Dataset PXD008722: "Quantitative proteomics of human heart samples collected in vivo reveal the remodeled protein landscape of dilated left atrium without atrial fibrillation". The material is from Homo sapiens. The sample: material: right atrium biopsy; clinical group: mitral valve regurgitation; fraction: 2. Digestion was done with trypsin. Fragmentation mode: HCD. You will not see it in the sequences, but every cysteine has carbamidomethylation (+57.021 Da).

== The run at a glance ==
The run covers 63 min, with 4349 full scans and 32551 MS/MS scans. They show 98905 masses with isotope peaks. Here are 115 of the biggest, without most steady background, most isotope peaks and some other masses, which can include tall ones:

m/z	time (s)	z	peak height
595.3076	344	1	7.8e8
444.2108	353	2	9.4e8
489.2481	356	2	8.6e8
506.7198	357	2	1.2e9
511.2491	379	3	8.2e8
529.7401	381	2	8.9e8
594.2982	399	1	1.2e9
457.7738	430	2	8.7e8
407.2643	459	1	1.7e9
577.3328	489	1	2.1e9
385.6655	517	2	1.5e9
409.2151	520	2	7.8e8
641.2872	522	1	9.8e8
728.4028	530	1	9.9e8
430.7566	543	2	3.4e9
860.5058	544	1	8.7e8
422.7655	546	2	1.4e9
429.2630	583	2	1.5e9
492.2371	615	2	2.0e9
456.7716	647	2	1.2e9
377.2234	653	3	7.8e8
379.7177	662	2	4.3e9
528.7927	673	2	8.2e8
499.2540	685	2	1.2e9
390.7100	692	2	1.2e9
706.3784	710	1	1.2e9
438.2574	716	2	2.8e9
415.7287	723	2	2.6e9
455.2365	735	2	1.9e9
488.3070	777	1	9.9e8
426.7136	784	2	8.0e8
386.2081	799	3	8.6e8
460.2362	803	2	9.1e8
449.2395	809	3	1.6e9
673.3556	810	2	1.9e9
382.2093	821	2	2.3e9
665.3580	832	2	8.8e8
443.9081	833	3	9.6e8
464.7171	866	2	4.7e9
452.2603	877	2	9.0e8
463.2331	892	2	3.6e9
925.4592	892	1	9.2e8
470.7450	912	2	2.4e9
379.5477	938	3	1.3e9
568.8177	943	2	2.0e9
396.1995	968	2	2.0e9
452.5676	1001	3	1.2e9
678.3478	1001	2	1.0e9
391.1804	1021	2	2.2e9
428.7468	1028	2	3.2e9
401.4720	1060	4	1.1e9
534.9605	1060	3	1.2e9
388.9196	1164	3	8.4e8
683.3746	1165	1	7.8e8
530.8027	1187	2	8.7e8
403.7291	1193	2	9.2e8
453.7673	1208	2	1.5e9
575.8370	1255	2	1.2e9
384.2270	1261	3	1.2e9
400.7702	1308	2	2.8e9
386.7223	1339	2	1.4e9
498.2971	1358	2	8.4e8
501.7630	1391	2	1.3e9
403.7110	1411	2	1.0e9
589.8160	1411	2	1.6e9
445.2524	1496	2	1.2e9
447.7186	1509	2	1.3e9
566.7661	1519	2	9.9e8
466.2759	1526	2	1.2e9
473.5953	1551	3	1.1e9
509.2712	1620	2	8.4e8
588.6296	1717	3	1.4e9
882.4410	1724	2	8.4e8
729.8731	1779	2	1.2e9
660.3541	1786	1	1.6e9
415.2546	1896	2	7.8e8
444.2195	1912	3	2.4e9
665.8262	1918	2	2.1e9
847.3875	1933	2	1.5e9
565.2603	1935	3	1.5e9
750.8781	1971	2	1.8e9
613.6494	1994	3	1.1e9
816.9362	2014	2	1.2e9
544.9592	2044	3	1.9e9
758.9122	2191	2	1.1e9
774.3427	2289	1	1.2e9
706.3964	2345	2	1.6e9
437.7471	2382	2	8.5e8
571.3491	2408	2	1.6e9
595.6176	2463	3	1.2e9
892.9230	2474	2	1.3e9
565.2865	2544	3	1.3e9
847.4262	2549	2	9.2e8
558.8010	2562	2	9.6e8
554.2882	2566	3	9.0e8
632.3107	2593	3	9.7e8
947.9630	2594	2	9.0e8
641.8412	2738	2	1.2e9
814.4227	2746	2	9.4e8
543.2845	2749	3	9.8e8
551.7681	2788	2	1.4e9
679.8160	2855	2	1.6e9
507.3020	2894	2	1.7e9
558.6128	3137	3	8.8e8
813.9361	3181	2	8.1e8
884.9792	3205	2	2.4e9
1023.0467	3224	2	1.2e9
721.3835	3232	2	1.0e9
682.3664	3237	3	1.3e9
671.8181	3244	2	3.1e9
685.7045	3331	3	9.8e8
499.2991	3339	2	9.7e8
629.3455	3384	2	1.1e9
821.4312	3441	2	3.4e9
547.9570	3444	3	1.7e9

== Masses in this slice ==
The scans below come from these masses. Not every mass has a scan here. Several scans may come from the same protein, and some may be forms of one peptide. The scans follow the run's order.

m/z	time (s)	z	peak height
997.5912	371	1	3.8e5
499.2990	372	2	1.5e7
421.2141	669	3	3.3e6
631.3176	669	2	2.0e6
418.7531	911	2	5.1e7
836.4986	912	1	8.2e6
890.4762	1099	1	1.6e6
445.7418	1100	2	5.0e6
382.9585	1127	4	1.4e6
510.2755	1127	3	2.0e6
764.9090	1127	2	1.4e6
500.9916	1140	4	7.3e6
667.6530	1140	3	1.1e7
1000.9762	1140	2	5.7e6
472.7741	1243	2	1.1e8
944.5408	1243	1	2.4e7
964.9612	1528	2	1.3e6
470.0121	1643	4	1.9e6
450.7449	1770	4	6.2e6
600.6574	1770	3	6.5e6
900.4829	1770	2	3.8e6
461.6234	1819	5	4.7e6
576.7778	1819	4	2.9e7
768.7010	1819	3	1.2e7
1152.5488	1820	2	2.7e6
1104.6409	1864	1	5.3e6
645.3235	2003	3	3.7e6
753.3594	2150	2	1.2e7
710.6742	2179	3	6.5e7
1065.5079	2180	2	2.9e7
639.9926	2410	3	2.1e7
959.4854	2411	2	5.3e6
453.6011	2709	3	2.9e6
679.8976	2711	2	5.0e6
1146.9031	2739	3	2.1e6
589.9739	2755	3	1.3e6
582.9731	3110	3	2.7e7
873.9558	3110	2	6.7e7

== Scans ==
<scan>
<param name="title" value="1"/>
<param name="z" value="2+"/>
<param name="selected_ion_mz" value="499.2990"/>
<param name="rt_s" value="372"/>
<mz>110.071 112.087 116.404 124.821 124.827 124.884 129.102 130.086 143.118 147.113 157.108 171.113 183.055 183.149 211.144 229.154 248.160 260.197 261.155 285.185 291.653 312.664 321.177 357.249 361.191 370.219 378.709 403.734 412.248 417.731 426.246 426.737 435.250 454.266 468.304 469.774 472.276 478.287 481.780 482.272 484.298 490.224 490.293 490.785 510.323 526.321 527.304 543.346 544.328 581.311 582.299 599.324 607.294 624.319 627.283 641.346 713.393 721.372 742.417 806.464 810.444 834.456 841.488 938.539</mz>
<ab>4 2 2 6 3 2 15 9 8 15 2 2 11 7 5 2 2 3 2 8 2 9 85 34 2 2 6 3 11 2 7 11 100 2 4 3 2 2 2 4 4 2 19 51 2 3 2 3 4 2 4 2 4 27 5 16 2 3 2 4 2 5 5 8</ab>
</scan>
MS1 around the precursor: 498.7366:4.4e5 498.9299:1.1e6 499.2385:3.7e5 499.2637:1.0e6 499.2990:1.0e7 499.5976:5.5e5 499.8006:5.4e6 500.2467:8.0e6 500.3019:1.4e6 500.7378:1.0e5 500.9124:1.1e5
Marked peaks: 321.177 b5^2+ | 490.785 parent-NH3^2+ | 357.249 y3 | 624.319 b5-NH3 | 490.293 parent-H2O^2+ | 641.346 b5 | 147.113 y1 | 129.102 y1-H2O | 312.664 b5-NH3^2+ | 130.086 y1-NH3 | 426.246 b7^2+ | 183.149 int PI-CO | 834.456 b7-NH3 | 211.144 int PI | 841.488 y7 | 482.272 int RDPI | 526.321 b4 | 260.197 y2 | 721.372 b6-NH3 | 361.191 b6-NH3^2+ | 370.219 b3 | 742.417 y6 | 454.266 y4-H2O | 472.276 y4 | 112.087 Imm-R-NH3 | 417.731 b7-NH3^2+
Leading candidate: RVNRDPIK 99%
Source protein: Titin (TTN, Q8WZ42)

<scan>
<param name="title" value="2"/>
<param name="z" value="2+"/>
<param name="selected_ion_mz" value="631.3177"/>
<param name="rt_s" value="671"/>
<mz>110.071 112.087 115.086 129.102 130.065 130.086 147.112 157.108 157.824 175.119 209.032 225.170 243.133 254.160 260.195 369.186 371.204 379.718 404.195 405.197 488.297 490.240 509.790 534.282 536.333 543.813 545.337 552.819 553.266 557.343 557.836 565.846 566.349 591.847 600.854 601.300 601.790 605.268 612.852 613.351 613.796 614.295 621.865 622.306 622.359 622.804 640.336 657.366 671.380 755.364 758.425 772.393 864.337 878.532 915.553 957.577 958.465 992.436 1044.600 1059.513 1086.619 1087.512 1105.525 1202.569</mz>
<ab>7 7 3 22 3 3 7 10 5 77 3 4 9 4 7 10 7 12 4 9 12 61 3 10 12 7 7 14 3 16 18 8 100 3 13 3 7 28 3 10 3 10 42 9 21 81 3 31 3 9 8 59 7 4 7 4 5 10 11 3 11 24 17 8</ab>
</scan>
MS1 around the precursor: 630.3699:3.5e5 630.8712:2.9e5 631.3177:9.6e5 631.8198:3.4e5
Marked peaks: 622.804 parent-NH3^2+ | 175.119 y1 | 490.240 y3 | 772.393 b7 | 657.366 b6 | 605.268 y4 | 1087.512 b9 | 1105.525 y9 | 992.436 y8 | 157.108 y1-H2O | 755.364 b7-NH3 | 622.306 parent-H2O^2+ | 112.087 Imm-R-NH3 | 958.465 b8 | 640.336 b6-NH3 | 1059.513 a9 | 553.266 y9^2+
Leading candidate: RLKGSDDWER 99%
Source protein: Titin (TTN, Q8WZ42)

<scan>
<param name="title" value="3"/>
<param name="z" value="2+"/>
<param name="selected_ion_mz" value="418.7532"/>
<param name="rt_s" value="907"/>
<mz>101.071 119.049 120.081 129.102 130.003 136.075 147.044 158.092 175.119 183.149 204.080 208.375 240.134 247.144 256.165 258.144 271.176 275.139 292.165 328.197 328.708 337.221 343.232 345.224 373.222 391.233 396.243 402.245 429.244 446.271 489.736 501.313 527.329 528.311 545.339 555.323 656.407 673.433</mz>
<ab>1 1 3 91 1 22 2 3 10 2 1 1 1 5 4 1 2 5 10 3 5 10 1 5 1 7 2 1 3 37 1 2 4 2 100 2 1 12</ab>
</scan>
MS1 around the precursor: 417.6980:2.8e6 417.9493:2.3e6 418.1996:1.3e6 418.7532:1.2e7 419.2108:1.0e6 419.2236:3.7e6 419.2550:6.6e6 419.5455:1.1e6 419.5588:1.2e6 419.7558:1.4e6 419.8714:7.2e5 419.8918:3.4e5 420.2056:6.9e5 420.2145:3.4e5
Marked peaks: 545.339 y5 | 446.271 y4 | 136.075 Imm-Y | 673.433 y6 | 337.221 y6^2+ | 292.165 b2 | 175.119 y1 | 391.233 b3 | 328.708 y6-NH3^2+ | 345.224 y3 | 275.139 b2-NH3 | 527.329 y5-H2O | 429.244 y4-NH3 | 328.197 y3-NH3 | 158.092 y1-NH3 | 528.311 y5-NH3 | 271.176 y2-NH3 | 373.222 b3-H2O | 240.134 int VTG-H2O | 656.407 y6-NH3 | 258.144 int VTG
Leading candidate: YKVTGLR 99%
Source protein: Titin (TTN, Q8WZ42)

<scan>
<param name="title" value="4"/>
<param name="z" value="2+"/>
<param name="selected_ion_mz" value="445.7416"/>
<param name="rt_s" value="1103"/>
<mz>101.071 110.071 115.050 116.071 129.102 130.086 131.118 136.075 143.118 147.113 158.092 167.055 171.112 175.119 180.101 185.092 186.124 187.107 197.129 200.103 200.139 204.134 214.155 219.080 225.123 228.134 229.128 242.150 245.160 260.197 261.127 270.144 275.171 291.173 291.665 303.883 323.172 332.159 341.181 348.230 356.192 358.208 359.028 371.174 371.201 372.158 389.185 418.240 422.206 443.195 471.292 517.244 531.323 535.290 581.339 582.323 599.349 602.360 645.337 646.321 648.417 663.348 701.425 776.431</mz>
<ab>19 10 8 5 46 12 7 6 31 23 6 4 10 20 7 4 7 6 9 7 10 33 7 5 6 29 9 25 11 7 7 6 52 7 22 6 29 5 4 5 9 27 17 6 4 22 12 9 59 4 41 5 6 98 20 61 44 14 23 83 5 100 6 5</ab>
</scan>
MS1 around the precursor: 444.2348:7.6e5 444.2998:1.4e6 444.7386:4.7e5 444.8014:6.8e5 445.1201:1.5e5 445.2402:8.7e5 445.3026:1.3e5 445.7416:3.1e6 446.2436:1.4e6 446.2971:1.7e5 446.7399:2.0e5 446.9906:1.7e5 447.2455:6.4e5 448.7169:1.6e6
Marked peaks: 663.348 y6 | 535.290 y5 | 646.321 y6-NH3 | 422.206 y4 | 275.171 y3 | 129.102 y1-H2O | 599.349 y6-CH4SO | 471.292 y5-CH4SO | 204.134 y2 | 143.118 int GI-CO | 228.134 b3 | 358.208 y4-CH4SO | 242.150 int IQ | 147.113 y1 | 101.071 Imm-Q | 389.185 int QIM(ox) | 130.086 y1-NH3 | 171.112 int GI | 200.139 a3 | 356.192 b4 | 115.050 b2 | 261.127 int IM(ox) | 214.155 int IQ-CO | 186.124 y2-H2O | 187.107 y2-NH3 | 219.080 int M(ox)A | 776.431 y7
Leading candidate: GGIQIM(ox)AGK 99%
Source protein: Titin (TTN, Q8WZ42)

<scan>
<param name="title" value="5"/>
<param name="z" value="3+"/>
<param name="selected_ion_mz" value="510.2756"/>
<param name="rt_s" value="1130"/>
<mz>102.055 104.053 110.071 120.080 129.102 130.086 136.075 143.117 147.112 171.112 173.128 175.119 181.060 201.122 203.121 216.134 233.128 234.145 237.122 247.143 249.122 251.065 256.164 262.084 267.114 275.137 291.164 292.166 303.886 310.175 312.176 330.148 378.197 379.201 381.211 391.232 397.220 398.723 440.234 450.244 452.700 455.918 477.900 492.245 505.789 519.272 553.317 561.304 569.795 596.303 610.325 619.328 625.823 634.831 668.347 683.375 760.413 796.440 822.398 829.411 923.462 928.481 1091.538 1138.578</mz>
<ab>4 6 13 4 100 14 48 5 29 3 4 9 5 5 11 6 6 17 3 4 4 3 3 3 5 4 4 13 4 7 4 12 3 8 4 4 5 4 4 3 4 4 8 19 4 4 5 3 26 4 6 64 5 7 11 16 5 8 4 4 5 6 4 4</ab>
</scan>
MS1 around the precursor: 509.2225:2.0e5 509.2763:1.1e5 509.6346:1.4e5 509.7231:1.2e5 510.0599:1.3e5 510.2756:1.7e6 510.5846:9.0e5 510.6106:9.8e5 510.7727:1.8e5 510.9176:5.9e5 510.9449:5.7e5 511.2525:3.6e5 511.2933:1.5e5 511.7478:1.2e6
Compared with scan 3, this peptide measures about 692.31 Da heavier. Recurring here: scan 3's b2 and b3. Shifted by that mass, divided by the ion's charge: that scan's y4 to 1138.578 (y10 here), y6^2+ to 683.375 (y12^2+ here).
Marked peaks: 129.102 y1-H2O | 619.328 y11^2+ | 136.075 Imm-Y | 147.112 y1 | 569.795 y10^2+ | 683.375 y12^2+ | 130.086 y1-NH3 | 292.166 b2 | 310.175 y2 | 610.325 b11^2+ | 275.137 b2-NH3 | 1138.578 y10 | 391.232 b3 | 455.918 y12^3+ | 596.303 y5 | 519.272 y9^2+
Leading candidate: YKVTGLRDGQTYK 99%
Source protein: Titin (TTN, Q8WZ42)

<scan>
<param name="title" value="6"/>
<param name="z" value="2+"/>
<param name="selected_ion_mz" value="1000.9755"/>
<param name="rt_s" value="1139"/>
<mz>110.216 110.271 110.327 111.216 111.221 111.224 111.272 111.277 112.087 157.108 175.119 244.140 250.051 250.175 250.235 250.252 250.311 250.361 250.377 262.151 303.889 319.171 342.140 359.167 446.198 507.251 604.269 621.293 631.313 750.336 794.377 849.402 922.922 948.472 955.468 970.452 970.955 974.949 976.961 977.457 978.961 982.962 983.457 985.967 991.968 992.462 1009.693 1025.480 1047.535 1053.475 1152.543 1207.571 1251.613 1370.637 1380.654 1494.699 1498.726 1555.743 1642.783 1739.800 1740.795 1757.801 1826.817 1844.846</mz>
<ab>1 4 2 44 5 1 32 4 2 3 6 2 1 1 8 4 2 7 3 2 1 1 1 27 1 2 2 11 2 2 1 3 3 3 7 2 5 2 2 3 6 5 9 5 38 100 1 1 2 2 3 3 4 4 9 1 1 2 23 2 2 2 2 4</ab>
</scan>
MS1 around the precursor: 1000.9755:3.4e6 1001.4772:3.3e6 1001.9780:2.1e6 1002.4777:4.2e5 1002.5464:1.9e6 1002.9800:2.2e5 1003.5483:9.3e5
Marked peaks: 992.462 parent-NH3^2+ | 991.968 parent-H2O^2+ | 359.167 b3 | 1642.783 y15 | 621.293 y6 | 1380.654 b12 | 175.119 y1 | 1844.846 y17 | 1251.613 b11 | 1370.637 y12 | 1152.543 b10 | 849.402 y8 | 922.922 y17^2+ | 948.472 y9 | 1207.571 y11 | 157.108 y1-H2O | 1053.475 b9 | 244.140 b2 | 1826.817 b17 | 750.336 y7 | 604.269 y6-NH3 | 631.313 b6 | 1555.743 y14 | 1757.801 y16 | 112.087 Imm-R-NH3 | 1740.795 y16-NH3 | 507.251 y5 | 262.151 y2 | 1047.535 y10 | 1739.800 b16 | 1494.699 b13 | 1025.480 a9 | 446.198 b4 | 1498.726 y13 | 794.377 b7 | 319.171 y3 | 342.140 b3-NH3
Leading candidate: RSDSGKYCVVVENSTGSR 99%
Source protein: Titin (TTN, Q8WZ42)

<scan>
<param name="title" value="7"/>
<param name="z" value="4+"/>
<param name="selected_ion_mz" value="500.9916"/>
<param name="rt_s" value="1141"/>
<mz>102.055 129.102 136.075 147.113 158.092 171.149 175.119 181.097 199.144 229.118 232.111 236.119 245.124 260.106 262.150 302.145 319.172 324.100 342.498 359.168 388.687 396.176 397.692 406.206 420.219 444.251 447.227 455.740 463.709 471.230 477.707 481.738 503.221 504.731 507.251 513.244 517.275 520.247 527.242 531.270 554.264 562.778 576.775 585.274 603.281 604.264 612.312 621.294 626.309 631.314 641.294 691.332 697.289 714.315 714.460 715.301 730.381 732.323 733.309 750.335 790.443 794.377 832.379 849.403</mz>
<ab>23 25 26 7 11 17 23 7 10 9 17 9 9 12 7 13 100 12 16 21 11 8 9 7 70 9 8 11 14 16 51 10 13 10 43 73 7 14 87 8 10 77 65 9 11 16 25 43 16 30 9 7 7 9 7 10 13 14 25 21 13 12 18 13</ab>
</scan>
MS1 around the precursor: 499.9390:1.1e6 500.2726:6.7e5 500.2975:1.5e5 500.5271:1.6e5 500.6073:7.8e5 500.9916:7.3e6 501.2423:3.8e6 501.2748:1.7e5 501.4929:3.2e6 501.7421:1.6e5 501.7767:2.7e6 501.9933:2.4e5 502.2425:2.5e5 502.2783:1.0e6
Same neutral mass as scan 6, in a different charge state and at about the same time. Shared peaks include that scan's b7, y1, y2, y3, y5, y6, y7 and y8.
Marked peaks: 319.172 y3 | 527.242 b9^2+ | 420.219 y4 | 576.775 b10^2+ | 477.707 b8^2+ | 507.251 y5 | 621.294 y6 | 631.314 b6 | 136.075 Imm-Y | 733.309 y7-NH3 | 175.119 y1 | 102.055 Imm-E | 750.335 y7 | 359.168 b3 | 832.379 y8-NH3 | 232.111 int CV-CO | 171.149 int VV-CO | 604.264 y6-NH3 | 626.309 b11^2+ | 732.323 y7-H2O | 849.403 y8 | 503.221 b5 | 302.145 y3-NH3 | 324.100 int YC | 260.106 int CV | 794.377 b7 | 603.281 y6-H2O | 158.092 y1-NH3 | 388.687 b7-H2O^2+ | 199.144 int VV | 245.124 y2-NH3 | 229.118 int VE | 397.692 b7^2+ | 262.150 y2
Leading candidate: RSDSGKYCVVVENSTGSR 99%
Source protein: Titin (TTN, Q8WZ42)

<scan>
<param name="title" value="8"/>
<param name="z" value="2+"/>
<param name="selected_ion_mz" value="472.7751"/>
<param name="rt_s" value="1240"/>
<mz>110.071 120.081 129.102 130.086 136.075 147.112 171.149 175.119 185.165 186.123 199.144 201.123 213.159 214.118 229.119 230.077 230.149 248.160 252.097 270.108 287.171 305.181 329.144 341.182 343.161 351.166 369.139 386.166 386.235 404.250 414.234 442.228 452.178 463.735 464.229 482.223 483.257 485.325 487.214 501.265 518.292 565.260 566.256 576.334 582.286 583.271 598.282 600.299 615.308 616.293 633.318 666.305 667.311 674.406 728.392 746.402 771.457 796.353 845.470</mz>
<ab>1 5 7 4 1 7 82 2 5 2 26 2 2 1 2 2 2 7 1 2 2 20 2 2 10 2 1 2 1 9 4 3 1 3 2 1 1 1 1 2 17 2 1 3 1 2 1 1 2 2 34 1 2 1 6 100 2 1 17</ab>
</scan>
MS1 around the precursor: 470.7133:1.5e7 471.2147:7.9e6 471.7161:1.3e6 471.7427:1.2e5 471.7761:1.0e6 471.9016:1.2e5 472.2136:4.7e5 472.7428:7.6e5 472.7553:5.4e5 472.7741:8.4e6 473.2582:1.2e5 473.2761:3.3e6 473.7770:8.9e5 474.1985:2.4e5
Marked peaks: 746.402 y7 | 171.149 a2 | 633.318 y6 | 199.144 b2 | 305.181 y3 | 845.470 y8 | 518.292 y5 | 343.161 int IDN | 404.250 y4 | 129.102 y1-H2O | 248.160 y2 | 147.112 y1 | 728.392 y7-H2O | 185.165 int VI-CO | 414.234 y8-H2O^2+ | 130.086 y1-NH3 | 442.228 int VIDN | 229.119 int ID | 230.077 int DN | 501.265 y5-NH3 | 329.144 int DNV | 287.171 y3-H2O | 616.293 y6-NH3 | 213.159 int VI | 186.123 int NV-CO | 386.166 int DNVG | 615.308 y6-H2O | 201.123 int ID-CO | 230.149 y2-H2O | 386.235 y4-H2O | 214.118 int NV
Leading candidate: VVIDNVGTK 99%
Source protein: Titin (TTN, Q8WZ42)

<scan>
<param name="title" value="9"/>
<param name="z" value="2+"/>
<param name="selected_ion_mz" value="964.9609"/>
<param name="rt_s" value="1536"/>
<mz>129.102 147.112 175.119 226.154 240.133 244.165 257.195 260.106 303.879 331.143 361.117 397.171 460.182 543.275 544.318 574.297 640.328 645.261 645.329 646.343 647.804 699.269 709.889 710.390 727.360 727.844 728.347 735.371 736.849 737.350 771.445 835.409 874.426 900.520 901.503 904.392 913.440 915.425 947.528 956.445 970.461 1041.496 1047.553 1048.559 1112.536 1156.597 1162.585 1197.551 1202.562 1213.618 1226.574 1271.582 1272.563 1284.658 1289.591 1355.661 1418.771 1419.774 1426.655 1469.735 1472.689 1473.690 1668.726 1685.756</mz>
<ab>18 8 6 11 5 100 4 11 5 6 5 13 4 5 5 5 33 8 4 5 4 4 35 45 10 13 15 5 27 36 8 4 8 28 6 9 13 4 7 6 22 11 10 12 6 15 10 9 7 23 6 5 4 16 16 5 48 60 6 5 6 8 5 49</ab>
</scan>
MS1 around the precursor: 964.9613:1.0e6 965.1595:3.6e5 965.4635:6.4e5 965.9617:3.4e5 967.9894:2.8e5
Marked peaks: 244.165 y2 | 1685.756 b17 | 640.328 y6 | 1213.618 y12 | 129.102 y1-H2O | 1284.658 y13 | 1289.591 b13 | 1156.597 y11 | 397.171 int PPSD | 226.154 y2-H2O | 260.106 b2 | 727.360 y7 | 147.112 y1 | 874.426 y8 | 645.261 b6 | 1202.562 b12 | 956.445 parent-NH3^2+ | 331.143 b3 | 1668.726 b17-NH3 | 735.371 y15^2+ | 543.275 y5 | 1271.582 b13-H2O | 361.117 int CAE | 1469.735 y15 | 835.409 y17^2+ | 915.425 y18^2+ | 1272.563 b13-NH3 | 460.182 b4 | 699.269 b7-NH3
Leading candidate: VCAENAAGPGKFSPPSDPK 99%
Source protein: Titin (TTN, Q8WZ42)

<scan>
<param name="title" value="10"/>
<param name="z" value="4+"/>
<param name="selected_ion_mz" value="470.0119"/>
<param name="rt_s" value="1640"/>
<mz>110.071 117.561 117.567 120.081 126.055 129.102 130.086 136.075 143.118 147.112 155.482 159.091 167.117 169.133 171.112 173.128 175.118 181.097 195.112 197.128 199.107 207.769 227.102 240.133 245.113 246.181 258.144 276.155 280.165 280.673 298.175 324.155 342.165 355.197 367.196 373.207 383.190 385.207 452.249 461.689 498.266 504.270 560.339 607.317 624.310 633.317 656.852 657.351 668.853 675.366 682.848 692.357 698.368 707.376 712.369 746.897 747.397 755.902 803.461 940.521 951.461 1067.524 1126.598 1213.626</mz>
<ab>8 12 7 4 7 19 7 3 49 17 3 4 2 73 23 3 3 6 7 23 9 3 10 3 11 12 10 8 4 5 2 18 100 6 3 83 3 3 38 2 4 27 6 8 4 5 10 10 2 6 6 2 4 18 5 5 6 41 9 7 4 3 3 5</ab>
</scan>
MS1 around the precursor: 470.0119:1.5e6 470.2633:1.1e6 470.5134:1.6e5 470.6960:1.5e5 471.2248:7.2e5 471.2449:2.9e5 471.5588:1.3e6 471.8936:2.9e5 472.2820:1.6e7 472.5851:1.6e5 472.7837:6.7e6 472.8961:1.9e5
Marked peaks: 143.118 a2 | 755.902 y13^2+ | 452.249 y16^4+ | 504.270 y13^3+ | 171.112 b2 | 129.102 y1-H2O | 707.376 y12^2+ | 147.112 y1 | 246.181 y2 | 657.351 y6-H2O | 656.852 y11^2+ | 803.461 y7 | 607.317 y10^2+ | 110.071 Imm-H | 130.086 y1-NH3 | 940.521 y8 | 675.366 y6 | 747.397 y13-H2O^2+ isotope | 560.339 y5 | 1213.626 y10 | 746.897 y13-H2O^2+ | 280.673 y5^2+ | 698.368 y12-H2O^2+ | 159.091 Imm-W | 280.165 int VPT-H2O | 385.207 int PTVS | 1126.598 y9 | 298.175 int VPT
Leading candidate: AVPVPTVSWHKDGKEVK 99%
Source protein: Titin (TTN, Q8WZ42)

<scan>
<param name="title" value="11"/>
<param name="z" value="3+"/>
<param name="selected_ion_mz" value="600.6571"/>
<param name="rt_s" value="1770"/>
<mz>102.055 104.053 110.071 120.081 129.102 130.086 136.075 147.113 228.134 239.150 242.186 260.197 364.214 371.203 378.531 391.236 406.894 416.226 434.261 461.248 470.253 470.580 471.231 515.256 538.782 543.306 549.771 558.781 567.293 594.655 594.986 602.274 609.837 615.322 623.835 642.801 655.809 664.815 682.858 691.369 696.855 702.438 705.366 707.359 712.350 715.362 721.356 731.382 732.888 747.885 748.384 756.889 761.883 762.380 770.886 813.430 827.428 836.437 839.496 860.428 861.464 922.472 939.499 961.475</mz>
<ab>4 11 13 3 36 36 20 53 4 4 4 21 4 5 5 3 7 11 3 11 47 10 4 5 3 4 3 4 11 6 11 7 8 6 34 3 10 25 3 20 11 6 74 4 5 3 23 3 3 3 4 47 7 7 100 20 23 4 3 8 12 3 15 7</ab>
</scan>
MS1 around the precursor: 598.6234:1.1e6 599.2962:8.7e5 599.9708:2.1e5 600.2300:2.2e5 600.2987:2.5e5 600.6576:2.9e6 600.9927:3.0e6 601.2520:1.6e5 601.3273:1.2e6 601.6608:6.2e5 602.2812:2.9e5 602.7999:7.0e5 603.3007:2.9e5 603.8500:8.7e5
Marked peaks: 770.886 b13^2+ | 705.366 b12^2+ | 147.113 y1 | 470.253 b8^2+ | 129.102 y1-H2O | 130.086 y1-NH3 | 623.835 b11^2+ | 827.428 b14^2+ | 260.197 y2 | 136.075 Imm-Y | 939.499 b8 | 110.071 Imm-H | 861.464 y7 | 104.053 Imm-M | 461.248 b8-H2O^2+ | 594.986 parent-NH3^3+ | 567.293 b10^2+ | 696.855 b12-NH3^2+ | 762.380 b13-NH3^2+ | 761.883 b13-H2O^2+ | 594.655 parent-H2O^3+ | 615.322 y10^2+ | 371.203 b3 | 364.214 b6^2+ | 239.150 b2-NH3 | 471.231 int HGLY | 558.781 b10-NH3^2+ | 242.186 y2-H2O | 391.236 y3 | 922.472 b8-NH3 | 538.782 b9^2+ | 120.081 b2-NH3^2+
Leading candidate: VRDSLRPDHGLYMIK 99%
Source protein: Titin (TTN, Q8WZ42)

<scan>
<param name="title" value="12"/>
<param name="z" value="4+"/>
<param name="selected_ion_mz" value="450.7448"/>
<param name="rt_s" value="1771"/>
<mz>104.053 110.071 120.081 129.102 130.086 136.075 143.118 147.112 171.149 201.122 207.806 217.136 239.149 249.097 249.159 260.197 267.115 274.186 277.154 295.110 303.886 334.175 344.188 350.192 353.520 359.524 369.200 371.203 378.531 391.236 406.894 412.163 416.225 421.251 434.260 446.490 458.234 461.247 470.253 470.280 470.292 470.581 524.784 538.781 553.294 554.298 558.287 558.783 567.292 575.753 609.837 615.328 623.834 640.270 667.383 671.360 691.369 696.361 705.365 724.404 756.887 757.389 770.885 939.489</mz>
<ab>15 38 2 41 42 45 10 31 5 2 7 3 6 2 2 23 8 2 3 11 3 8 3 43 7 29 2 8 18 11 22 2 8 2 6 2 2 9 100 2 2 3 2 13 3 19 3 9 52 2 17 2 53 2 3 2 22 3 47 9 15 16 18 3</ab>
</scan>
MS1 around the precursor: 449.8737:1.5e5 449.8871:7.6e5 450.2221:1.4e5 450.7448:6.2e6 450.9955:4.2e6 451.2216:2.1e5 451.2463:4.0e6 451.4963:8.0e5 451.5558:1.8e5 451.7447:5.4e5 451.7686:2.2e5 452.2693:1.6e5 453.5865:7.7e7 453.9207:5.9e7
The same neutral mass as scan 11, in a different charge state and at about the same time. Shared peaks include scan 11's b10^2+, b11^2+, b12^2+, b13^2+, y1, y2, y3 and y10^2+.
Marked peaks: 470.253 b8^2+ | 623.834 b11^2+ | 567.292 b10^2+ | 705.365 b12^2+ | 136.075 Imm-Y | 130.086 y1-NH3 | 129.102 y1-H2O | 110.071 Imm-H | 147.112 y1 | 359.524 b9^3+ | 260.197 y2 | 554.298 y4 | 770.885 b13^2+ | 378.531 b10^3+ | 104.053 Imm-M | 538.781 b9^2+ | 391.236 y3 | 295.110 int YM | 461.247 b8-H2O^2+ | 724.404 y6 | 558.783 b10-NH3^2+ | 416.225 b11^3+ | 371.203 b3 | 334.175 int GLY | 267.115 int YM-CO | 239.149 b2-NH3 | 470.581 b12^3+ | 696.361 b12-H2O^2+ | 667.383 y5 | 939.489 b8 | 558.287 b10-H2O^2+ | 277.154 int LY | 446.490 parent-NH3^4+ | 249.159 int LY-CO | 615.328 y10^2+ | 201.122 int SL | 120.081 b2-NH3^2+ | 458.234 b4
Leading candidate: VRDSLRPDHGLYMIK 99%
Source protein: Titin (TTN, Q8WZ42)

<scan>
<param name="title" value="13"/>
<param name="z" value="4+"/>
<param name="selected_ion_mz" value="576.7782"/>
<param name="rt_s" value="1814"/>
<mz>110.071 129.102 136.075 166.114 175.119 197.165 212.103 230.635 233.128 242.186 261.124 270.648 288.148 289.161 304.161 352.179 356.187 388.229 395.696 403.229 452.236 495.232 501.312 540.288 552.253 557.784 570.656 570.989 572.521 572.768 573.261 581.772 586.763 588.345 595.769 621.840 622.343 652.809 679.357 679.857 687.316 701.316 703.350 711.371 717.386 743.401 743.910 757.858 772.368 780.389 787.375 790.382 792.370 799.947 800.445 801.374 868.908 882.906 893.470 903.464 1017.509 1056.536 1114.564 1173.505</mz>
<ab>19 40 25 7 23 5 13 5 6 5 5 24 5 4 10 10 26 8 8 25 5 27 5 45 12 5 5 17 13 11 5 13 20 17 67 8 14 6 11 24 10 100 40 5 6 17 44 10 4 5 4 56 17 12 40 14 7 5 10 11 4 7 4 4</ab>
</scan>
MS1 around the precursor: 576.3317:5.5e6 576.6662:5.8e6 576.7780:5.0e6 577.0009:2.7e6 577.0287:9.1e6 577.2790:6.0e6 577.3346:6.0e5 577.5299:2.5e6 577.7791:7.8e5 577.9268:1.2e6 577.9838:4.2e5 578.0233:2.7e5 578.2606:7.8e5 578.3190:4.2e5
Marked peaks: 701.316 b12^2+ | 595.769 b10^2+ | 790.382 y6 | 540.288 y4 | 703.350 y5 | 495.232 b7^2+ | 356.187 b5^2+ | 403.229 y3 | 136.075 Imm-Y | 270.648 y4^2+ | 175.119 y1 | 586.763 b10-H2O^2+ | 110.071 Imm-H | 792.370 b14-H2O^2+ | 801.374 b14^2+ | 572.521 parent-NH3^4+ | 212.103 int PN | 552.253 b9^2+ | 572.768 parent-NH3^4+ isotope | 903.464 y7 | 757.858 b13^2+ | 304.161 y2 | 352.179 y5^2+ | 395.696 y6^2+ | 882.906 b15^2+ | 557.784 y9^2+ | 452.236 y7^2+ | 711.371 b5 | 772.368 y6-H2O | 1114.564 y9 | 1017.509 y8 | 1173.505 b10-NH3
Leading candidate: WRRPDYDGGSPNLSYHVER 99%
Source protein: Titin (TTN, Q8WZ42)

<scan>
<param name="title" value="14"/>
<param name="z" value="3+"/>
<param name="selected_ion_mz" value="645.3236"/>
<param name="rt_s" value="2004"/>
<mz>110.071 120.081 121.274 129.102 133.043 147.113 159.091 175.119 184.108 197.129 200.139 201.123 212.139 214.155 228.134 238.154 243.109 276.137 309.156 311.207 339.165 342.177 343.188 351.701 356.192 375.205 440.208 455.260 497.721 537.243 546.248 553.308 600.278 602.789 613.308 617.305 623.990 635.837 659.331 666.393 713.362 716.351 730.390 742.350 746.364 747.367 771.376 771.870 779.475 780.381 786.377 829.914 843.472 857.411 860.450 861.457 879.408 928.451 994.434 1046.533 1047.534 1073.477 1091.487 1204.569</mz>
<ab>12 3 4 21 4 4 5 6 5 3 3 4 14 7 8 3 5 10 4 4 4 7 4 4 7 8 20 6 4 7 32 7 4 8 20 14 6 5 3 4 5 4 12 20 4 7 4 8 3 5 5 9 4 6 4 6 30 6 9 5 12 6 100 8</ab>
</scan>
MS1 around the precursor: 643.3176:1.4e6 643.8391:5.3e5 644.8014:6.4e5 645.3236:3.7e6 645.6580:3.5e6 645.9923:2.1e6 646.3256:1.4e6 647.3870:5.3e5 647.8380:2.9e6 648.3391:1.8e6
Marked peaks: 1091.487 y8 | 546.248 y8^2+ | 879.408 y6 | 613.308 y4 | 742.350 y5 | 440.208 y6^2+ | 212.139 b2-CH4SO | 617.305 b5 | 730.390 b6 | 110.071 Imm-H | 276.137 b2 | 994.434 y7 | 829.914 y13^2+ | 602.789 y9^2+ | 1204.569 y9 | 771.870 y12-NH3^2+ | 375.205 b3 | 228.134 int VQ | 537.243 y8-H2O^2+ | 356.192 int QNL | 553.308 b5-CH4SO | 342.177 int VQN | 623.990 parent-CH4SO^3+ | 455.260 int VQNL | 175.119 y1 | 1073.477 y8-H2O | 780.381 y12^2+ | 243.109 int QN | 713.362 b6-NH3 | 843.472 b7 | 771.376 y12-H2O^2+ | 666.393 b6-CH4SO | 311.207 b3-CH4SO | 309.156 b5^2+ | 600.278 b5-NH3 | 716.351 y11^2+ | 497.721 y7^2+ | 120.081 Imm-F | 659.331 y10^2+ | 200.139 int VQ-CO | 779.475 b7-CH4SO
Leading candidate: M(ox)KVQNLLPDHEYQFR 99%
Source protein: Titin (TTN, Q8WZ42)

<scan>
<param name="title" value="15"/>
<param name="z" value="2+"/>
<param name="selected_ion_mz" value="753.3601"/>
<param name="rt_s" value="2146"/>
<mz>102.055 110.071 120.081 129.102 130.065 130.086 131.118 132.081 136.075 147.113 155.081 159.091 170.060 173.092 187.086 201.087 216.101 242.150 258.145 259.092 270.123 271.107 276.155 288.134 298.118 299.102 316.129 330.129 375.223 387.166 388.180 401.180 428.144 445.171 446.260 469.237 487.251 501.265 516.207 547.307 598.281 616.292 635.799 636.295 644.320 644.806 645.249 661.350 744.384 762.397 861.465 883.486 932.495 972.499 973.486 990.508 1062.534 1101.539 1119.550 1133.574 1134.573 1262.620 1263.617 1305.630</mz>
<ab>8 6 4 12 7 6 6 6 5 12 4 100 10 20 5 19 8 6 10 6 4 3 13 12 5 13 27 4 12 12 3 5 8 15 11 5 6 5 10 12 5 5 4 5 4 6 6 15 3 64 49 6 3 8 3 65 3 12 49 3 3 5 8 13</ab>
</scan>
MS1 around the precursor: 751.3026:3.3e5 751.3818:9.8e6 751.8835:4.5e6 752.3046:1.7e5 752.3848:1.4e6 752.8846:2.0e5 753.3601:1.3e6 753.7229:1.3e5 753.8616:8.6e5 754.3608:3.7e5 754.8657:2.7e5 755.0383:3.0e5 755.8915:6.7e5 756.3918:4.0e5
Marked peaks: 159.091 Imm-W | 990.508 y9 | 762.397 y7 | 1119.550 y10 | 861.465 y8 | 316.129 int EW | 173.092 a2 | 201.087 b2 | 661.350 y6 | 445.171 int EWE | 1305.630 y11 | 276.155 y2 | 387.166 b3 | 129.102 y1-H2O | 547.307 y5 | 1101.539 y10-H2O | 147.113 y1 | 375.223 y3 | 288.134 int EW-CO | 446.260 y4 | 516.207 b4 | 258.145 y2-H2O | 972.499 y9-H2O | 102.055 Imm-E | 645.249 b5 | 644.806 y11-NH3^2+ | 259.092 int EE | 130.086 y1-NH3 | 298.118 int EW-H2O | 644.320 y6-NH3 | 744.384 y7-H2O | 973.486 y9-NH3 | 388.180 int TNTA
Leading candidate: AEWEEVTNTAVEK 99%
Source protein: Titin (TTN, Q8WZ42)

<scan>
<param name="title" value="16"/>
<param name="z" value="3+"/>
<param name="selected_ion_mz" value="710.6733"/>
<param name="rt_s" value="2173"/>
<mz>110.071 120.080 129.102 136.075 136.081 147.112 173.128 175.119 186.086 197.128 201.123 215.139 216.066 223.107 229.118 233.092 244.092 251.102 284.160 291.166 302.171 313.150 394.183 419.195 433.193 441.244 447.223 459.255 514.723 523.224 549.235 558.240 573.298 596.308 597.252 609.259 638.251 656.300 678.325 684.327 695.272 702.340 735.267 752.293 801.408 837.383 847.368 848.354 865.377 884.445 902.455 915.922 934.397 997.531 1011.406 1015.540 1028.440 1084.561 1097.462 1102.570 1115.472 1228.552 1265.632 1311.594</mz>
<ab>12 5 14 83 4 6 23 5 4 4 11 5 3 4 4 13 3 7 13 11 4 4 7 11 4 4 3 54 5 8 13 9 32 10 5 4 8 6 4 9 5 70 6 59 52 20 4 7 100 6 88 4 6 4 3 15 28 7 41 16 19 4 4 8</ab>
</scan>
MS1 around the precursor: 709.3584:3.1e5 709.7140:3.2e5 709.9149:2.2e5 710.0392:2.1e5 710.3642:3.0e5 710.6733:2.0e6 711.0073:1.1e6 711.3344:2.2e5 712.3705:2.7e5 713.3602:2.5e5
Marked peaks: 865.377 b9 | 902.455 y9 | 136.075 Imm-Y | 702.340 y7 | 752.293 b8 | 459.255 y5 | 801.408 y8 | 1097.462 b11-H2O | 573.298 y6 | 1028.440 b10 | 173.128 int SL-CO | 837.383 a9 | 1115.472 b11 | 1102.570 y11 | 1015.540 y10 | 129.102 y1-H2O | 233.092 int YS-H2O | 549.235 b11-H2O^2+ | 284.160 int SLT-H2O | 110.071 Imm-H | 201.123 int SL | 291.166 y3 | 558.240 b11^2+ | 684.327 y7-H2O | 523.224 b5 | 1311.594 b13-H2O | 638.251 b6 | 394.183 b4 | 1084.561 y11-H2O | 848.354 b9-NH3 | 251.102 int YS | 884.445 y9-H2O | 656.300 b13-H2O^2+ | 735.267 b8-NH3 | 147.112 y1 | 215.139 int LT | 514.723 b10^2+ | 695.272 b7 | 441.244 y5-H2O | 197.128 int LT-H2O | 313.150 int PAGS | 223.107 int YS-CO | 302.171 int SLT | 1265.632 y12 | 1228.552 b12 | 229.118 int VE | 997.531 y10-H2O | 186.086 b2 | 847.368 b9-H2O | 433.193 b9^2+ | 244.092 int EN | 1011.406 b10-NH3
Leading candidate: NAAHEDGGIYSLTVENPAGSK 99%
Source protein: Titin (TTN, Q8WZ42)

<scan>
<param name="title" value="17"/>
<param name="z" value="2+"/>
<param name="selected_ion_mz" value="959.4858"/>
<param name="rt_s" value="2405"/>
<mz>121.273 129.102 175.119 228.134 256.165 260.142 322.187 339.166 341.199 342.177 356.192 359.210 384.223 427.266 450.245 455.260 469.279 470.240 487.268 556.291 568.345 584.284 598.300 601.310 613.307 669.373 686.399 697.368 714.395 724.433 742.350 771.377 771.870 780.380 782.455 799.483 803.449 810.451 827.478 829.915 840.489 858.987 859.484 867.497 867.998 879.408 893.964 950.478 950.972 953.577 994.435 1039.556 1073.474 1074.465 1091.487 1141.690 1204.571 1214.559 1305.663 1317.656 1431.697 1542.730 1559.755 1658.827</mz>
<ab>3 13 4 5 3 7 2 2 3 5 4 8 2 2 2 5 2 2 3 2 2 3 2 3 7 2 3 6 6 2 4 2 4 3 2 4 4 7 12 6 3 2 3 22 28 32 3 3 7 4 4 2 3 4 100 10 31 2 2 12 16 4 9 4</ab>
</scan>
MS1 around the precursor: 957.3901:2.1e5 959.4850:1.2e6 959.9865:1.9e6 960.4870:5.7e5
Compared with scan 14, this peptide measures about 15.99 Da lighter. Recurring here: that scan's y4, y5, y6, y7, y8, y9, y12^2+ and y13^2+. Shifted by that mass: scan 14's b2 to 260.142, b3 to 359.210, b5 to 601.310, b6 to 714.395, b7 to 827.478.
Marked peaks: 1091.487 y8 | 879.408 y6 | 1204.571 y9 | 1431.697 y11 | 1317.656 y10 | 827.478 b7 | 1559.755 y12 | 359.210 b3 | 260.142 b2 | 810.451 b7-NH3 | 950.972 parent-NH3^2+ | 613.307 y4 | 714.395 b6 | 697.368 b6-NH3 | 829.915 y13^2+ | 455.260 int VQNL | 342.177 int VQN | 228.134 int VQ | 742.350 y5 | 1658.827 y13 | 771.870 y12-NH3^2+ | 1542.730 y12-NH3 | 994.435 y7 | 356.192 int QNL | 1074.465 y8-NH3 | 799.483 a7 | 175.119 y1 | 780.380 y12^2+ | 584.284 b5-NH3 | 893.964 y14^2+ | 341.199 b3-H2O | 1073.474 y8-H2O | 487.268 b4 | 601.310 b5 | 950.478 parent-H2O^2+ | 686.399 a6 | 450.245 y3 | 771.377 y12-H2O^2+ | 470.240 b4-NH3 | 322.187 y2 | 469.279 int QNLL | 1039.556 b9 | 1305.663 b11
Leading candidate: MKVQNLLPDHEYQFR 99%
Source protein: Titin (TTN, Q8WZ42)

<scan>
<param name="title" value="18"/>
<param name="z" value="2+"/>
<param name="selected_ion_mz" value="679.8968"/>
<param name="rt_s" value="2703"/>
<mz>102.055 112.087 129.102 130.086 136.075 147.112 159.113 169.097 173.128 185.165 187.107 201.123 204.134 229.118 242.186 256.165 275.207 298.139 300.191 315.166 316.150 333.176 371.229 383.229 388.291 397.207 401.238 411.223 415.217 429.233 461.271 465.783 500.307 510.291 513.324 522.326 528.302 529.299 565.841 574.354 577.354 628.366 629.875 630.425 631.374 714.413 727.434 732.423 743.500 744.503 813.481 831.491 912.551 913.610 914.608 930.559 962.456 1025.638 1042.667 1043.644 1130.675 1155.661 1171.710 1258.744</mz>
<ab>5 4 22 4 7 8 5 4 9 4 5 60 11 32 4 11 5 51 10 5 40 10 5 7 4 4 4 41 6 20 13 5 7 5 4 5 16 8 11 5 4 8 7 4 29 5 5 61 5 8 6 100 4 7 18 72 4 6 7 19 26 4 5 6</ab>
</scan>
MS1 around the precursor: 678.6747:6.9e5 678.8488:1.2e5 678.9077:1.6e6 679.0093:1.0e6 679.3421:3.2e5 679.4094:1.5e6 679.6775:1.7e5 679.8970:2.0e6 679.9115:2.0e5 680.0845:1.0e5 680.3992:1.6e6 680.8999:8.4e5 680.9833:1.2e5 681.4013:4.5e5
Marked peaks: 831.491 y8 | 930.559 y9 | 732.423 y7 | 201.123 a2 | 298.139 b3-H2O | 411.223 b4-H2O | 316.150 b3 | 229.118 b2 | 631.374 y6 | 1130.675 y11 | 129.102 y1-H2O | 429.233 b4 | 1043.644 y10 | 528.302 b5 | 461.271 y4 | 565.841 y11^2+ | 204.134 y2 | 300.191 int SLV | 333.176 y3 | 147.112 y1 | 500.307 a5 | 813.481 y8-H2O | 1025.638 y10-H2O | 574.354 y5 | 102.055 Imm-E | 315.166 y3-H2O | 522.326 y10^2+ | 187.107 y2-NH3 | 371.229 int LKE | 465.783 y9^2+ | 510.291 b5-H2O | 714.413 y7-H2O | 242.186 int LK | 912.551 y9-H2O | 401.238 a4 | 1155.661 b11 | 130.086 y1-NH3 | 513.324 y10-H2O^2+
Leading candidate: DLSLVVTGLKEGK 99%
Source protein: Titin (TTN, Q8WZ42)

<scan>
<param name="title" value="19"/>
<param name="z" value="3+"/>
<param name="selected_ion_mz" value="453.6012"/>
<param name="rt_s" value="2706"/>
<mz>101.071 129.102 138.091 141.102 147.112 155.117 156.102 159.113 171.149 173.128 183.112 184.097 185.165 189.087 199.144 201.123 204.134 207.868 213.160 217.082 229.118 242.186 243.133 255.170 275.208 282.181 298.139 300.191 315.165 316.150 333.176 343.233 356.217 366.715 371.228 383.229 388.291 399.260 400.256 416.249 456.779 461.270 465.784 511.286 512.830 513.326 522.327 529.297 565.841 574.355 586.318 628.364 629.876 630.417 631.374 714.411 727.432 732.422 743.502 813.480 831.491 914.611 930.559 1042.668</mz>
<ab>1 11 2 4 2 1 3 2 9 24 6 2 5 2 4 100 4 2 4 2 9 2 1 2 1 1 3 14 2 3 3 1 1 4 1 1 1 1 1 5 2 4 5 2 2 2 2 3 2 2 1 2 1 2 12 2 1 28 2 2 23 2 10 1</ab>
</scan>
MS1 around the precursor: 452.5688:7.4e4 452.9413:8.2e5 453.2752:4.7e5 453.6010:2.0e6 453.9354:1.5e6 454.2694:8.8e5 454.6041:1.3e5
Same neutral mass as scan 18, at another charge and at about the same time. Recurring here: that scan's y5, y6, y7, y8, y9, y9^2+, y10^2+ and y11^2+.
Marked peaks: 201.123 a2 | 732.422 y7 | 831.491 y8 | 300.191 int SLV | 631.374 y6 | 129.102 y1-H2O | 930.559 y9 | 171.149 int VV-CO | 229.118 b2 | 465.784 y9^2+ | 185.165 int LV-CO | 416.249 y8^2+ | 461.270 y4 | 199.144 int VV | 366.715 y7^2+ | 204.134 y2 | 213.160 int LV | 298.139 b3-H2O | 333.176 y3 | 316.150 b3 | 574.355 y5 | 315.165 y3-H2O | 147.112 y1 | 565.841 y11^2+ | 714.411 y7-H2O | 813.480 y8-H2O | 456.779 y9-H2O^2+ | 522.327 y10^2+ | 242.186 int LK | 282.181 int SLV-H2O | 371.228 int LKE | 400.256 int TGLK | 399.260 int SLVV
Leading candidate: DLSLVVTGLKEGK 99%
Source protein: Titin (TTN, Q8WZ42)

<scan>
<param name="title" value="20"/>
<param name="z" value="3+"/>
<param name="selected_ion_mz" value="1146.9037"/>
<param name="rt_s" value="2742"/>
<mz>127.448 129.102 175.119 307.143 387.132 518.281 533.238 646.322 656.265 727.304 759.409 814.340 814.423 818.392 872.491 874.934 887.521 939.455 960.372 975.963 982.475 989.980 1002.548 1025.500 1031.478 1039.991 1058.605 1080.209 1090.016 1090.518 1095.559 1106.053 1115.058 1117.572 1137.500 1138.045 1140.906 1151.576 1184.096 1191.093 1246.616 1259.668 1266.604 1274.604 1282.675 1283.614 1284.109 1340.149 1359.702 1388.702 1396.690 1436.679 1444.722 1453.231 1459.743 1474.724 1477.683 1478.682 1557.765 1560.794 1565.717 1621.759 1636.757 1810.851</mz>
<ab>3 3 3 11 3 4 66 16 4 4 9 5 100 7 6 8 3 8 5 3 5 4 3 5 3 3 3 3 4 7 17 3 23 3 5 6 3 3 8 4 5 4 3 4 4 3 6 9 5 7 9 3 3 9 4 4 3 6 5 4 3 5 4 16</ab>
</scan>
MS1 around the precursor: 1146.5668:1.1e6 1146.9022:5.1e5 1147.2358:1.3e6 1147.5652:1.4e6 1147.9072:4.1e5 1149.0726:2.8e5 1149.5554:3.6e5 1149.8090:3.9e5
Marked peaks: 533.238 y4 | 1095.559 b10 | 646.322 y5 | 307.143 y2 | 1396.690 b26^2+ | 1453.231 b27^2+ | 759.409 y6 | 1340.149 b25^2+ | 939.455 b17^2+ | 874.934 b16^2+ | 818.392 b15^2+ | 1090.518 b20^2+ isotope | 1388.702 y12 | 1138.045 b21-H2O^2+ | 872.491 y7 | 1284.109 b24^2+ isotope | 982.475 b9 | 1557.765 b29-NH3^2+ | 1025.500 b19^2+ | 1560.794 y14 | 1090.016 b20^2+ | 989.980 b18^2+ | 1274.604 b24-H2O^2+ | 1259.668 y11 | 1459.743 y13 | 1283.614 b24^2+ | 1444.722 b27-NH3^2+ | 129.102 y1-H2O | 1436.679 b13 | 387.132 int PEC
Leading candidate: KAMKDGVHDIPEDAQLETAENSSVIIIPECK via the M+1 peak 99%
Source protein: Titin (TTN, Q8WZ42)

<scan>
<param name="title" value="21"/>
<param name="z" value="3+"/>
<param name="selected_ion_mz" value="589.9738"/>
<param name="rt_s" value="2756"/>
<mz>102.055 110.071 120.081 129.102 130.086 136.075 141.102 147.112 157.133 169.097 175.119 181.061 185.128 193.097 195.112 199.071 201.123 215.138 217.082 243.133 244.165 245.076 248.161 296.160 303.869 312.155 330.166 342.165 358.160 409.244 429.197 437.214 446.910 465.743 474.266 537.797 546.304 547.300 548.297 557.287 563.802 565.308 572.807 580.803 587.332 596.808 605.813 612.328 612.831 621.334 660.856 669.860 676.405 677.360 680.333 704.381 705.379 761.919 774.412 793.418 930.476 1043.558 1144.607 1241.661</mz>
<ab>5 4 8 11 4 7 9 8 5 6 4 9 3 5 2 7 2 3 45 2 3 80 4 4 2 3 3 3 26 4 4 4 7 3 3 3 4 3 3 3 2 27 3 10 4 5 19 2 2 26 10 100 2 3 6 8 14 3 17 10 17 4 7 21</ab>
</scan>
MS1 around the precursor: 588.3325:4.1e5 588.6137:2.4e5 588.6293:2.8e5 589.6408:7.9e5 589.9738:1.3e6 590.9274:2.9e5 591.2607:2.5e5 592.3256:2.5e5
Marked peaks: 669.860 y11^2+ | 245.076 b2 | 217.082 a2 | 565.308 y4 | 621.334 y10^2+ | 358.160 b3 | 1241.661 y10 | 930.476 y7 | 705.379 y12^2+ | 129.102 y1-H2O | 660.856 y11-H2O^2+ | 793.418 y6 | 141.102 int AP-CO | 147.112 y1 | 120.081 Imm-F | 1144.607 y9 | 680.333 y5 | 169.097 int AP | 102.055 Imm-E | 157.133 int LA-CO | 1043.558 y8 | 110.071 Imm-H | 296.160 int PPT | 409.244 int PPTL | 546.304 int PPTLH | 429.197 b4 | 130.086 y1-NH3 | 330.166 a3 | 761.919 y13^2+ | 572.807 y9^2+ | 465.743 y7^2+ | 185.128 int LA | 547.300 y4-H2O | 215.138 int TL | 677.360 int PTLHLD | 612.831 y10-H2O^2+ isotope | 563.802 y9-H2O^2+ | 195.112 int PP | 612.328 y10-H2O^2+ | 243.133 int EL
Leading candidate: DELAPPTLHLDFRDK via the M+1 peak 99%
Source protein: Titin (TTN, Q8WZ42)

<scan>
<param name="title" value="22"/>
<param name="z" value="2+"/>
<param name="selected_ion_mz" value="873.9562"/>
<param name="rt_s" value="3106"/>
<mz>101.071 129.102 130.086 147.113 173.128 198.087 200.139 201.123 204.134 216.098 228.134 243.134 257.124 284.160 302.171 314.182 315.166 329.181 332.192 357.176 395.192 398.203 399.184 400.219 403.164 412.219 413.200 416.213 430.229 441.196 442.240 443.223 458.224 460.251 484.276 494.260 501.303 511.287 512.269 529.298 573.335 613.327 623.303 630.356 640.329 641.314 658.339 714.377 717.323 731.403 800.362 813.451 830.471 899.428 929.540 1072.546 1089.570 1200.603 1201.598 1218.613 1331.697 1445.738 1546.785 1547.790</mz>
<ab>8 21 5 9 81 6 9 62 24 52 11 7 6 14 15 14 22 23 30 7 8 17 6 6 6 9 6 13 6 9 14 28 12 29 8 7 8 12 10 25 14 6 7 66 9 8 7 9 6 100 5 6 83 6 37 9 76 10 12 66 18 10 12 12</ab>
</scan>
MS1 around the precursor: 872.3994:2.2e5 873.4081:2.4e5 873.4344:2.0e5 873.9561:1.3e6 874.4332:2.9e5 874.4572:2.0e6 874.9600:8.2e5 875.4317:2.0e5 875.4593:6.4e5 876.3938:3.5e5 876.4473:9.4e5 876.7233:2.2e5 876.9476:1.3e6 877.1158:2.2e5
Marked peaks: 731.403 y7 | 830.471 y8 | 173.128 a2 | 1089.570 y10 | 630.356 y6 | 1218.613 y11 | 201.123 b2 | 216.098 int TN | 929.540 y9 | 332.192 y3 | 460.251 y4 | 443.223 y4-NH3 | 529.298 b5 | 204.134 y2 | 329.181 int TNL | 315.166 y3-NH3 | 129.102 y1-H2O | 1331.697 y12 | 398.203 b4-H2O | 302.171 b3 | 442.240 y4-H2O | 284.160 b3-H2O | 314.182 y3-H2O | 573.335 y5 | 416.213 b4 | 1201.598 y11-H2O isotope | 1547.790 y14 isotope | 511.287 b5-H2O | 1546.785 y14 | 458.224 int TNLE | 228.134 int NL | 1200.603 y11-H2O | 512.269 b5-NH3 | 1445.738 y13 | 1072.546 y10-NH3 | 200.139 int NL-CO | 714.377 y7-NH3 | 147.113 y1 | 640.329 b6-H2O | 101.071 Imm-Q | 641.314 b6-NH3 | 501.303 a5 | 357.176 int NLE | 658.339 b6 | 243.134 int LE | 399.184 b4-NH3 | 198.087 int TN-H2O | 403.164 int LEC | 400.219 int TGLQ | 813.451 y8-NH3 | 613.327 y6-NH3 | 899.428 b8-H2O | 257.124 int QQ | 800.362 b7-H2O | 130.086 y1-NH3
Leading candidate: TVTNLECVVTGLQQGK 99%
Source protein: Titin (TTN, Q8WZ42)

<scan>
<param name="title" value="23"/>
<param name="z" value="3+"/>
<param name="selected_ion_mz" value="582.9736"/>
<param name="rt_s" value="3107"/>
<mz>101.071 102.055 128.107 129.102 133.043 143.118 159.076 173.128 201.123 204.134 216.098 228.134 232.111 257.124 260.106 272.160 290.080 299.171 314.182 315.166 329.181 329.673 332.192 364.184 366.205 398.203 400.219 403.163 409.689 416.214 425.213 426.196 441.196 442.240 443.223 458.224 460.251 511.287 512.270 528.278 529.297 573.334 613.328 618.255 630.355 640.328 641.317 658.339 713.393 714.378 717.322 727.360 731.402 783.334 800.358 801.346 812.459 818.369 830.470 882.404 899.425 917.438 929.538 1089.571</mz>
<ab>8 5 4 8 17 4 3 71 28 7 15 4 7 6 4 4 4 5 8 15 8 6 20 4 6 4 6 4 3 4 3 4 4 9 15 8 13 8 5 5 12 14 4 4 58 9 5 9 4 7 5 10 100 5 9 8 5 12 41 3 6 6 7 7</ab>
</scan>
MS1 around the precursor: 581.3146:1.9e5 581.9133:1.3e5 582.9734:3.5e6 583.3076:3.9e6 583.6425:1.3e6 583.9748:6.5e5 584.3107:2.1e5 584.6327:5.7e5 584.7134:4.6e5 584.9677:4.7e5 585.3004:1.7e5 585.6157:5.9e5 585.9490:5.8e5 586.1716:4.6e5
Same neutral mass as scan 22, in a different charge state and at about the same time. The peaks in common include scan 22's y3, y4, y5, y6, y7, y8, y9 and y10.
Marked peaks: 731.402 y7 | 173.128 a2 | 630.355 y6 | 830.470 y8 | 201.123 b2 | 332.192 y3 | 133.043 Imm-C(cam) | 216.098 int TN | 443.223 y4-NH3 | 315.166 y3-NH3 | 573.334 y5 | 460.251 y4 | 818.369 b7 | 529.297 b5 | 640.328 b6-H2O | 658.339 b6 | 442.240 y4-H2O | 800.358 b7-H2O | 314.182 y3-H2O | 458.224 int TNLE | 801.346 b7-NH3 | 129.102 y1-H2O | 101.071 Imm-Q | 329.181 int TNL | 511.287 b5-H2O | 204.134 y2 | 232.111 int CV-CO | 929.538 y9 | 714.378 y7-NH3 | 1089.571 y10 | 257.124 int QQ | 899.425 b8-H2O | 917.438 b8 | 366.205 y7^2+ | 400.219 int TGLQ | 812.459 y8-H2O | 102.055 Imm-E | 512.270 b5-NH3 | 641.317 b6-NH3 | 299.171 int GLQ | 613.328 y6-NH3 | 416.214 b4 | 228.134 int NL | 398.203 b4-H2O | 260.106 int CV | 290.080 int EC | 403.163 int LEC | 713.393 y7-H2O | 272.160 int TGL | 159.076 int TG
Leading candidate: TVTNLECVVTGLQQGK 99%
Source protein: Titin (TTN, Q8WZ42)

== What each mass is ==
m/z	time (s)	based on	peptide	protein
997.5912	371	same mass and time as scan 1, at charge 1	RVNRDPIK	TTN
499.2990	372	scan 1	RVNRDPIK	TTN
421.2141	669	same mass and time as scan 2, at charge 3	RLKGSDDWER	TTN
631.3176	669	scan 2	RLKGSDDWER	TTN
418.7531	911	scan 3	YKVTGLR	TTN
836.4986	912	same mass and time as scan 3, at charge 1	YKVTGLR	TTN
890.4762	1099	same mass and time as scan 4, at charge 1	GGIQIM(ox)AGK	TTN
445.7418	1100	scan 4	GGIQIM(ox)AGK	TTN
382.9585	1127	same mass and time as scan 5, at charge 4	YKVTGLRDGQTYK	TTN
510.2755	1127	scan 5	YKVTGLRDGQTYK	TTN
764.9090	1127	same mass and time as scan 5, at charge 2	YKVTGLRDGQTYK	TTN
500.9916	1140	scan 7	RSDSGKYCVVVENSTGSR	TTN
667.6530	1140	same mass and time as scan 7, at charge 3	RSDSGKYCVVVENSTGSR	TTN
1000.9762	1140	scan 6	RSDSGKYCVVVENSTGSR	TTN
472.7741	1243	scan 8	VVIDNVGTK	TTN
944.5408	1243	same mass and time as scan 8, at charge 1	VVIDNVGTK	TTN
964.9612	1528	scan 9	VCAENAAGPGKFSPPSDPK	TTN
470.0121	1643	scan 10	AVPVPTVSWHKDGKEVK	TTN
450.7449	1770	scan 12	VRDSLRPDHGLYMIK	TTN
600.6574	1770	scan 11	VRDSLRPDHGLYMIK	TTN
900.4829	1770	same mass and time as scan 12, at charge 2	VRDSLRPDHGLYMIK	TTN
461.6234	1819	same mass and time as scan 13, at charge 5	WRRPDYDGGSPNLSYHVER	TTN
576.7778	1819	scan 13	WRRPDYDGGSPNLSYHVER	TTN
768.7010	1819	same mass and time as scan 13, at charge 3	WRRPDYDGGSPNLSYHVER	TTN
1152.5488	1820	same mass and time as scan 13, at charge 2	WRRPDYDGGSPNLSYHVER	TTN
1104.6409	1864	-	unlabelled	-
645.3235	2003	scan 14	M(ox)KVQNLLPDHEYQFR	TTN
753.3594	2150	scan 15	AEWEEVTNTAVEK	TTN
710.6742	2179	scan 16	NAAHEDGGIYSLTVENPAGSK	TTN
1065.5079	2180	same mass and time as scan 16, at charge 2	NAAHEDGGIYSLTVENPAGSK	TTN
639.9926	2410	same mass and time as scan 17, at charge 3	MKVQNLLPDHEYQFR	TTN
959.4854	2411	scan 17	MKVQNLLPDHEYQFR	TTN
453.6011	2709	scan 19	DLSLVVTGLKEGK	TTN
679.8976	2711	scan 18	DLSLVVTGLKEGK	TTN
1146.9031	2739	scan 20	KAMKDGVHDIPEDAQLETAENSSVIIIPECK via the M+1 peak	TTN
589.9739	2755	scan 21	DELAPPTLHLDFRDK via the M+1 peak	TTN
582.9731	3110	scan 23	TVTNLECVVTGLQQGK	TTN
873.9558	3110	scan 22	TVTNLECVVTGLQQGK	TTN

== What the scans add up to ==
- Scans 1, 2, 3, 4, 5, 6, 7, 8, 9, 10, 11, 12, 13, 14, 15, 16, 17, 18, 19, 20, 21, 22 and 23: 18 peptides of Titin (TTN, Q8WZ42). These scans cover residues 15339-15355, 15695-15709, 15903-15921, 16039-16047, 16077-16085, 16471-16483, 16779-16809, 17292-17299, 17740-17754, 17810-17827, 18101-18113, 18205-18225, 18388-18403, 19048-19076, 19382-19396 and 19782-19794 of its 34350 residues.